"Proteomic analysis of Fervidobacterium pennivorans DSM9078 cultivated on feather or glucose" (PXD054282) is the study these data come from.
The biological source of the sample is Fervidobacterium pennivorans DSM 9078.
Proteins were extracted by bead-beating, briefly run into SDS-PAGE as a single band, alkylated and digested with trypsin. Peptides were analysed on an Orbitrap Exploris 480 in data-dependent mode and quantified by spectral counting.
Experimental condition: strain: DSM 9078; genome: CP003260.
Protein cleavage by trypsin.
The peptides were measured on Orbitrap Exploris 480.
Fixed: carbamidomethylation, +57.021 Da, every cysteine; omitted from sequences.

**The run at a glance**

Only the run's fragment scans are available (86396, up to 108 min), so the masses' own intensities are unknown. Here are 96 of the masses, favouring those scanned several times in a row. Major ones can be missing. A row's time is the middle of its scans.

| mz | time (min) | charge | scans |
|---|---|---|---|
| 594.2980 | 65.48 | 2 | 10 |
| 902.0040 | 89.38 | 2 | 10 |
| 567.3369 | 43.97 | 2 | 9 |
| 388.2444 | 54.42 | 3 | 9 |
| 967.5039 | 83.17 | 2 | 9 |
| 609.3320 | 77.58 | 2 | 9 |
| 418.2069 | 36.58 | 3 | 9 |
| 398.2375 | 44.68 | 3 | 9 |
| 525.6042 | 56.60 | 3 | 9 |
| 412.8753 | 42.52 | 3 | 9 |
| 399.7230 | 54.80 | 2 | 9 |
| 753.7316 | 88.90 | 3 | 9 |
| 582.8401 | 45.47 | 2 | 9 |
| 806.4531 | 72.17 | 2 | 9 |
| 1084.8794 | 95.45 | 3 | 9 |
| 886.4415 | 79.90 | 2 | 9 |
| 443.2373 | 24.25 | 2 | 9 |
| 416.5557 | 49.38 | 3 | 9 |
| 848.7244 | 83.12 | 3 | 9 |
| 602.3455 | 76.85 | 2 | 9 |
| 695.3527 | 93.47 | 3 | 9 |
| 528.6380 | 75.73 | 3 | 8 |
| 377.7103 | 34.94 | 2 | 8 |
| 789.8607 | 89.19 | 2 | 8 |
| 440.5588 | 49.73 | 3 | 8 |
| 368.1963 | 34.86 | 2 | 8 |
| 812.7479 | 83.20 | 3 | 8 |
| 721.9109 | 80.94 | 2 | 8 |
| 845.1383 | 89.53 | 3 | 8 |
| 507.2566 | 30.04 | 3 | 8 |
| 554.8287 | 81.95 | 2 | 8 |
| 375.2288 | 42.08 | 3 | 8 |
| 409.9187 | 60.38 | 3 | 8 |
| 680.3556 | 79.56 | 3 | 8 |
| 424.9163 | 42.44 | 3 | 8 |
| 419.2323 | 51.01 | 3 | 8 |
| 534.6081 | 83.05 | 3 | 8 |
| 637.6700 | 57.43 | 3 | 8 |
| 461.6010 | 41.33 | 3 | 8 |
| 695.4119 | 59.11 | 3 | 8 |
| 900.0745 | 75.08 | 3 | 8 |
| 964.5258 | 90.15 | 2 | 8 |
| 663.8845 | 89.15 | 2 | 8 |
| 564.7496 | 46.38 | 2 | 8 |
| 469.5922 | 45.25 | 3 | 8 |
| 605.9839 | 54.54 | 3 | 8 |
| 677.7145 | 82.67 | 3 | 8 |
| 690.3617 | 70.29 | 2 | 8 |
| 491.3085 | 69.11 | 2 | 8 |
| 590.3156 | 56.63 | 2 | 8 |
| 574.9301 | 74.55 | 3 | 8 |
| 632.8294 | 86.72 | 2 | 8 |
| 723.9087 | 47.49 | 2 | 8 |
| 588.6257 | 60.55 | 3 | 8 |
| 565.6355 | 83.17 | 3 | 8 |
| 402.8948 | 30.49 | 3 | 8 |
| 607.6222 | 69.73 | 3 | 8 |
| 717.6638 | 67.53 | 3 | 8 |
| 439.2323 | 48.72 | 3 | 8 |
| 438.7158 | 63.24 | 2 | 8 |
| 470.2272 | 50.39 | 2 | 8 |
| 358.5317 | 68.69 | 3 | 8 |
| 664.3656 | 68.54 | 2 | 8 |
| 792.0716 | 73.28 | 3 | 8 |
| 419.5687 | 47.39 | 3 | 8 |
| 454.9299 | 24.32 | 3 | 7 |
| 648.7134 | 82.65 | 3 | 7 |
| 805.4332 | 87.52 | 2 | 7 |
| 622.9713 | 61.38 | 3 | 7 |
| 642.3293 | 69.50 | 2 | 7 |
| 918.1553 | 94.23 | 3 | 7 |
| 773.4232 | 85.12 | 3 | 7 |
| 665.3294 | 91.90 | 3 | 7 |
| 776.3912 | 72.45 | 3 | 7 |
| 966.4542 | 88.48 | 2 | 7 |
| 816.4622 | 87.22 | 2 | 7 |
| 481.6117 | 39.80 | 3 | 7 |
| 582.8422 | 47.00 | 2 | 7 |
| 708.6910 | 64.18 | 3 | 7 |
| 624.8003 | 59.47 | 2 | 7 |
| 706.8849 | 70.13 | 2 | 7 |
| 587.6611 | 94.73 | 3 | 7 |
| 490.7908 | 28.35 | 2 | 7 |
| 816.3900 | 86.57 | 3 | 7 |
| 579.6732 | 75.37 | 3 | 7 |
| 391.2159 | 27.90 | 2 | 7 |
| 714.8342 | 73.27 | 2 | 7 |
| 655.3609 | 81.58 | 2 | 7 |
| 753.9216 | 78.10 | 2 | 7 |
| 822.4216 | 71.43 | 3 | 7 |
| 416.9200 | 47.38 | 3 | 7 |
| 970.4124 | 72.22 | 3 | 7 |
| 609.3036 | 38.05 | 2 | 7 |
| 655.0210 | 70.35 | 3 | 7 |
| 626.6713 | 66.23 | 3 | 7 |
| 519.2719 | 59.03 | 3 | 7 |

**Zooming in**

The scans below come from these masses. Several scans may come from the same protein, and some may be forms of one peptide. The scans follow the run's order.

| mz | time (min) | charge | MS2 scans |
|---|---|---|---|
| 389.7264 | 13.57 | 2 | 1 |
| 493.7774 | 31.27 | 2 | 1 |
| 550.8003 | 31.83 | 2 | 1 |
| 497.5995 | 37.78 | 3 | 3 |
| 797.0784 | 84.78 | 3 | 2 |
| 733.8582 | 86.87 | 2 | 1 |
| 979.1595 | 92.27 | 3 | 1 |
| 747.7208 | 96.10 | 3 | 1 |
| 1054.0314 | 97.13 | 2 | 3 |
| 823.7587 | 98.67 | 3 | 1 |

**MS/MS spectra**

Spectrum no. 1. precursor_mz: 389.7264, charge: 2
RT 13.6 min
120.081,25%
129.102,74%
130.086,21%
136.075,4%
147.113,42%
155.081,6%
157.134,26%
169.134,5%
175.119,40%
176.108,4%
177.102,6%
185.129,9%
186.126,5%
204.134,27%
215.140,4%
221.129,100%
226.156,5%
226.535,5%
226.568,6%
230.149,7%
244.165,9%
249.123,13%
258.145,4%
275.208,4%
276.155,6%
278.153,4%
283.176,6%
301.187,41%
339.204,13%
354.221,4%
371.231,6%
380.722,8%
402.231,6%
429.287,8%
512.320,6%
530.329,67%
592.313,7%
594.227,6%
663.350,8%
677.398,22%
Shortlist:
- TFTKGPK (prob. 99%)
Fragment ions:
147.113 y1
244.165 y2
301.187 y3
530.329 y5
677.398 y6
339.204 y6^2
249.123 b2
129.102 y1-18
130.086 y1-17
226.156 y2-18
283.176 y3-18
512.320 y5-18
221.129 a2
380.722 precursor-18^2
155.081 GP internal
230.149 TK internal
120.081 imm(F)

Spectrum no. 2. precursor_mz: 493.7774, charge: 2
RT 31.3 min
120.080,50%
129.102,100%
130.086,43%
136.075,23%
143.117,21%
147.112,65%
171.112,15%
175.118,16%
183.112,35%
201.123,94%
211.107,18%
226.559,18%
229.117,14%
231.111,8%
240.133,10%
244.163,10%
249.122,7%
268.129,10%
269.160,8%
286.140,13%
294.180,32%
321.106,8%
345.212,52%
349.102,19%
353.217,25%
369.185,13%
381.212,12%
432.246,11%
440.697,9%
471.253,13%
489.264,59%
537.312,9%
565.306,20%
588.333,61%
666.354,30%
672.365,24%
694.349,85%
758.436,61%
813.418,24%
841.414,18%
Shortlist:
- EVGLVGSPTK (prob. 99%)
Fragment ions:
147.112 y1
345.212 y3
432.246 y4
489.264 y5
588.333 y6
758.436 y8
229.117 b2
286.140 b3
129.102 y1-18
130.086 y1-17
471.253 y5-18
211.107 b2-18
268.129 b3-18
381.212 b4-18
201.123 a2
143.117 GL-28 internal
171.112 GL internal

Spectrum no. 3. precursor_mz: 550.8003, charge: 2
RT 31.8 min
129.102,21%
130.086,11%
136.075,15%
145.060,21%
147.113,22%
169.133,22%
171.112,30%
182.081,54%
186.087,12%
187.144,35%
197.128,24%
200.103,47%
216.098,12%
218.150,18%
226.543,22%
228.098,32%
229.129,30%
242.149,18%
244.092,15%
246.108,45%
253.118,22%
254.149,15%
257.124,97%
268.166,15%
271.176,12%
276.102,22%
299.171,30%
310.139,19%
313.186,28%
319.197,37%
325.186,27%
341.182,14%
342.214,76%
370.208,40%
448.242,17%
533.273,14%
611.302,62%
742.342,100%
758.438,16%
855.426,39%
Shortlist:
- NEVGLVGSPTK (prob. 90%)
Fragment ions:
147.113 y1
758.438 y8
244.092 b2
129.102 y1-18
130.086 y1-17
342.214 y7-18^2
216.098 a2
Looks chimeric with: SGTLMYETAK (2+), giving b2 145.060, y2 218.150, b3 246.108, y3 319.197, y4 448.242, y5 611.302, y6 742.342, y7 855.426

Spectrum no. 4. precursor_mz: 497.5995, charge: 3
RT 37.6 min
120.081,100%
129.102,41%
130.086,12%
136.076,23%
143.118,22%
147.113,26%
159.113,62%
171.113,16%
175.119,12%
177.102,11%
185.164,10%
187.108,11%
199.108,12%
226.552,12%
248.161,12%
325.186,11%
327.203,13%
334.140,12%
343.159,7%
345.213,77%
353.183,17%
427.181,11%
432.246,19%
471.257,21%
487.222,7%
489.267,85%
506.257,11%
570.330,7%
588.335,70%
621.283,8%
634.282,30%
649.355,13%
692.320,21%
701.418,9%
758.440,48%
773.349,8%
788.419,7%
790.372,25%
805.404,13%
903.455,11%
Compared with scan 3, the neutral mass is about 390.19 Da heavier. Shared peaks include scan 3's y1 and y8. Shifted by that mass: scan 3's b2 to 634.282 (b5 here).
Shortlist:
- FDKNEVGLVGSPTK (prob. 99%)
Fragment ions:
147.113 y1
248.161 y2
345.213 y3
432.246 y4
489.267 y5
588.335 y6
701.418 y7
758.440 y8
634.282 b5
790.372 b7
903.455 b8
129.102 y1-18
130.086 y1-17
327.203 y3-18
471.257 y5-18
570.330 y6-18
773.349 b7-17
143.118 GL-28 internal
171.113 GL internal
199.108 PT internal
343.159 NEV internal
120.081 imm(F)
Looks chimeric with: SVDAFYIADGHHR (3+), giving y1 175.119, b2 187.108, y4 506.257, y5 621.283, y6 692.320, y7 805.404

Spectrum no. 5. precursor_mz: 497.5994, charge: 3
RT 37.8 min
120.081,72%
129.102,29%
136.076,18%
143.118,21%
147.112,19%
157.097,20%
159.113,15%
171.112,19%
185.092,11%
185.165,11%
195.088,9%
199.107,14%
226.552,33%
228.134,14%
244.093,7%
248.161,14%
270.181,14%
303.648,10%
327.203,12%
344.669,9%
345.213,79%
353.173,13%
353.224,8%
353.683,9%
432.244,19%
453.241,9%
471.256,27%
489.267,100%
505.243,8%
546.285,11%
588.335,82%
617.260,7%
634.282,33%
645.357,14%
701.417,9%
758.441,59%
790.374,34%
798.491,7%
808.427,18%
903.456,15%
Same precursor as scan 4 and at about the same time. The peaks in common include that scan's y1, y2, y3, y4, y5, y6, y7 and y8.
Shortlist:
- FDKNEVGLVGSPTK (prob. 99%)
Fragment ions:
147.112 y1
248.161 y2
345.213 y3
432.244 y4
489.267 y5
588.335 y6
701.417 y7
758.441 y8
505.243 b4
634.282 b5
790.374 b7
903.456 b8
129.102 y1-18
327.203 y3-18
471.256 y5-18
617.260 b5-17
143.118 GL-28 internal
157.097 VG internal
171.112 GL internal
185.092 SP internal
199.107 PT internal
244.093 NE internal
270.181 VGL internal
120.081 imm(F)

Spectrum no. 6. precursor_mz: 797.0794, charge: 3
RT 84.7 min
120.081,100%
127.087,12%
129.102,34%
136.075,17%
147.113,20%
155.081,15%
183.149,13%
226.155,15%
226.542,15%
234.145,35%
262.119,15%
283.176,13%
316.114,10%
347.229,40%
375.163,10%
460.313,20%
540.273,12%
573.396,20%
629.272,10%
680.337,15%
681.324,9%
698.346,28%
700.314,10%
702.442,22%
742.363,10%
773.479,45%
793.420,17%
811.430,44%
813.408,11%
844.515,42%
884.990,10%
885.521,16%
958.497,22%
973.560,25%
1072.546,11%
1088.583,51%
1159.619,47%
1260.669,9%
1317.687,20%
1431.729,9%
Shortlist:
- GPKEQGTIFNGTADEAAELILSK (prob. 99%)
Fragment ions:
147.113 y1
234.145 y2
347.229 y3
460.313 y4
573.396 y5
702.442 y6
773.479 y7
844.515 y8
973.560 y9
1088.583 y10
1159.619 y11
1260.669 y12
1317.687 y13
1431.729 y14
155.081 b2
283.176 b3
540.273 b5
698.346 b7
811.430 b8
958.497 b9
1072.546 b10
129.102 y1-18
680.337 b7-18
681.324 b7-17
793.420 b8-18
127.087 a2
226.155 PK internal
262.119 FN internal
316.114 ADE internal
120.081 imm(F)

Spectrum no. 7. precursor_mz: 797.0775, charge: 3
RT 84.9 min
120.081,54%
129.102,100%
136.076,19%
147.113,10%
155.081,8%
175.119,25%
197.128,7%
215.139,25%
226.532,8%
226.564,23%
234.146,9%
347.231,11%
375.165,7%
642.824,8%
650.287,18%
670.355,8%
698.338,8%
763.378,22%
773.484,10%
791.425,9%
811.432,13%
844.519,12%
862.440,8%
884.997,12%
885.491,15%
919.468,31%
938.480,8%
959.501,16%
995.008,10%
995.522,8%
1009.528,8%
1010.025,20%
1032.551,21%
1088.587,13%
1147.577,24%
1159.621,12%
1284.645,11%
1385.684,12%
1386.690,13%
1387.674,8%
The same precursor as scan 6 and at about the same time. Shared peaks include that scan's b8, y1, y2, y3, y7, y8, y10 and y11.
Shortlist:
- GPKEQGTIFNGTADEAAELILSK (prob. 90%)
Fragment ions:
147.113 y1
234.146 y2
347.231 y3
773.484 y7
844.519 y8
1088.587 y10
1159.621 y11
155.081 b2
698.338 b7
811.432 b8
129.102 y1-18
642.824 b13-17^2
670.355 a7
120.081 imm(F)

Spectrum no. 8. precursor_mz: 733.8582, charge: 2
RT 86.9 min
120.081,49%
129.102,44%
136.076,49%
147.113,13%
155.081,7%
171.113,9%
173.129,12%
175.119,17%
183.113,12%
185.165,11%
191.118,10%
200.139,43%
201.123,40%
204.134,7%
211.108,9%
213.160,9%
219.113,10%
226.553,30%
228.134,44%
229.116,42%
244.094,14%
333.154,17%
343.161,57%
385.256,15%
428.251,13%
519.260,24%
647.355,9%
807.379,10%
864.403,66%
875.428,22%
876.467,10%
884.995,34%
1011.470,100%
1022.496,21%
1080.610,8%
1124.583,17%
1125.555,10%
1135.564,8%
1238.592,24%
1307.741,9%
Shortlist:
- VENIFGCFDRPI (prob. 99%)
Fragment ions:
385.256 y3
647.355 y5
807.379 y6
864.403 y7
1011.470 y8
1238.592 y10
229.116 b2
343.161 b3
211.108 b2-18
201.123 a2
200.139 NI-28 internal
228.134 NI internal
244.094 EN internal
120.081 imm(F)

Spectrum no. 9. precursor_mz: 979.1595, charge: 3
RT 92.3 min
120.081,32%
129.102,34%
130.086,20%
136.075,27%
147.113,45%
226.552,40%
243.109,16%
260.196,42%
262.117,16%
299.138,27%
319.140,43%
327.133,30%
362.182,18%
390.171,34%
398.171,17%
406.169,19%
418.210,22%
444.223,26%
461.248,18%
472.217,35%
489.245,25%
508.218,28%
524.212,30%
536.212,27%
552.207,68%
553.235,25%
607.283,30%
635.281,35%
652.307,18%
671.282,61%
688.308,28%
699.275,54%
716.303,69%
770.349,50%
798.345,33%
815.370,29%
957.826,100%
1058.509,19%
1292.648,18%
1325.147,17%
Shortlist:
- YM[+15.9949]RVENIFGCFDRPISIFNNSVLK (prob. 60%)
Fragment ions:
147.113 y1
260.196 y2
129.102 y1-18
130.086 y1-17
635.281 b10-17^2
957.826 precursor-64^3
120.081 imm(F)
136.075 imm(Y)

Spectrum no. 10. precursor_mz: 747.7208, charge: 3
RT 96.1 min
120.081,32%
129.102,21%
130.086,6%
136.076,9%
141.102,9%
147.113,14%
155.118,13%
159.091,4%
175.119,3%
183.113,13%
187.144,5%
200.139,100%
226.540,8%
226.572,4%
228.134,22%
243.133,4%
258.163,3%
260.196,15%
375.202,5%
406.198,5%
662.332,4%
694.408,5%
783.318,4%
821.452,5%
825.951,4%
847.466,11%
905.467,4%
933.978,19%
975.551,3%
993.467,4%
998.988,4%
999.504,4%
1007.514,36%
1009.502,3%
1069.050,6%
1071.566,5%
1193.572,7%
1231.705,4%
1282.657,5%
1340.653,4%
Shortlist:
- NIFGCFDRPISIFNNSVLK (prob. 90%)
Fragment ions:
147.113 y1
260.196 y2
821.452 y7
1231.705 y11
694.408 y12^2
905.467 y15^2
933.978 y16^2
1007.514 y17^2
228.134 b2
375.202 b3
129.102 y1-18
130.086 y1-17
200.139 a2
120.081 imm(F)

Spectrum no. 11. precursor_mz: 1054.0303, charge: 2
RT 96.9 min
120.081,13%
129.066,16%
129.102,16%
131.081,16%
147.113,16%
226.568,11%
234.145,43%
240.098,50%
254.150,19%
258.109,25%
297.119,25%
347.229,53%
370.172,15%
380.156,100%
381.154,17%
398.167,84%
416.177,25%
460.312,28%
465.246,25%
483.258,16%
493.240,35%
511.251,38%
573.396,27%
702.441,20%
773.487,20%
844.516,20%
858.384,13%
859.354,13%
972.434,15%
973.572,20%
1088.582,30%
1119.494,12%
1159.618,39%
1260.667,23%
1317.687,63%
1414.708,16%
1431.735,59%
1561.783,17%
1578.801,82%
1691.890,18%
Relative to scan 7, the neutral mass is about 282.16 Da lighter. Shared peaks include that scan's y1, y2, y3, y8, y10 and y11. Moved by the same mass: scan 7's b7 to 416.177 (b4 here).
Shortlist:
- EQGTIFNGTADEAAELILSK (prob. 99%)
Fragment ions:
147.113 y1
234.145 y2
347.229 y3
460.312 y4
573.396 y5
702.441 y6
844.516 y8
1088.582 y10
1159.618 y11
1260.667 y12
1317.687 y13
1431.735 y14
1578.801 y15
1691.890 y16
258.109 b2
416.177 b4
129.102 y1-18
1414.708 y14-17
1561.783 y15-17
240.098 b2-18
297.119 b3-18
398.167 b4-18
511.251 b5-18
120.081 imm(F)

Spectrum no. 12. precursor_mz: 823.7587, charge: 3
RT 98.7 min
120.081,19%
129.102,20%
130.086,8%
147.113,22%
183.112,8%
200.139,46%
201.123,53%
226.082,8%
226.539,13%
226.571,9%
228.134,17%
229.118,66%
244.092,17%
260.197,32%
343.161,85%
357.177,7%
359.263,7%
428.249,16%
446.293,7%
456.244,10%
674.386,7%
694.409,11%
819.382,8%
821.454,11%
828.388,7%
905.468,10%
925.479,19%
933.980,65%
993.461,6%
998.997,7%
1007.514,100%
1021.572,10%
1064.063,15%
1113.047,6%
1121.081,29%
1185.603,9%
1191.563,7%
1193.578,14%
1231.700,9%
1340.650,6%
Relative to scan 10, the neutral mass is about 228.11 Da heavier. Recurring here: scan 10's y1, y2, y7, y11, y12^2, y15^2, y16^2 and y17^2. Moved by the same mass: scan 10's b2 to 456.244 (b4 here).
Shortlist:
- VENIFGCFDRPISIFNNSVLK (prob. 99%)
Fragment ions:
147.113 y1
260.197 y2
359.263 y3
446.293 y4
674.386 y6
821.454 y7
1021.572 y9
1231.700 y11
694.409 y12^2
905.468 y15^2
933.980 y16^2
1007.514 y17^2
1064.063 y18^2
1121.081 y19^2
1185.603 y20^2
229.118 b2
343.161 b3
456.244 b4
129.102 y1-18
130.086 y1-17
925.479 y16-17^2
998.997 y17-17^2
201.123 a2
428.249 a4
200.139 NI-28 internal
226.082 EN-18 internal
228.134 NI internal
244.092 EN internal
357.177 ENI internal
120.081 imm(F)

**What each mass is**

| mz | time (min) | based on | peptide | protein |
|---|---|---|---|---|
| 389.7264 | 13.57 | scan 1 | TFTKGPK | Electron transfer flavoprotein, beta subunit (H9UCL7) |
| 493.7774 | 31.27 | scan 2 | EVGLVGSPTK | Electron transfer flavoprotein, beta subunit (H9UCL7) |
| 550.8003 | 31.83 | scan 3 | NEVGLVGSPTK | Electron transfer flavoprotein, beta subunit (H9UCL7) |
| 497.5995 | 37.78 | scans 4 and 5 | FDKNEVGLVGSPTK | Electron transfer flavoprotein, beta subunit (H9UCL7) |
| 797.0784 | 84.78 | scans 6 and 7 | GPKEQGTIFNGTADEAAELILSK | Electron transfer flavoprotein, beta subunit (H9UCL7) |
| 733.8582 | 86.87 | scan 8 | VENIFGCFDRPI | Electron transfer flavoprotein, beta subunit (H9UCL7) |
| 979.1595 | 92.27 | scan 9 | YM[+15.9949]RVENIFGCFDRPISIFNNSVLK (uncertain) | Electron transfer flavoprotein, beta subunit (H9UCL7), if the peptide is right |
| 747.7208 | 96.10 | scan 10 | NIFGCFDRPISIFNNSVLK | Electron transfer flavoprotein, beta subunit (H9UCL7) |
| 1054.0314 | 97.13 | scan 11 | EQGTIFNGTADEAAELILSK | Electron transfer flavoprotein, beta subunit (H9UCL7) |
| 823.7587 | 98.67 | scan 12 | VENIFGCFDRPISIFNNSVLK | Electron transfer flavoprotein, beta subunit (H9UCL7) |

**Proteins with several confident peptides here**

- Scans 1, 2, 3, 4, 5, 6, 7, 8, 10, 11 and 12: 9 peptides of Electron transfer flavoprotein, beta subunit (Ferpe_1161, H9UCL7). These scans cover residues 190-224 and 228-254 of its 264 residues. Scan 9 may belong here too.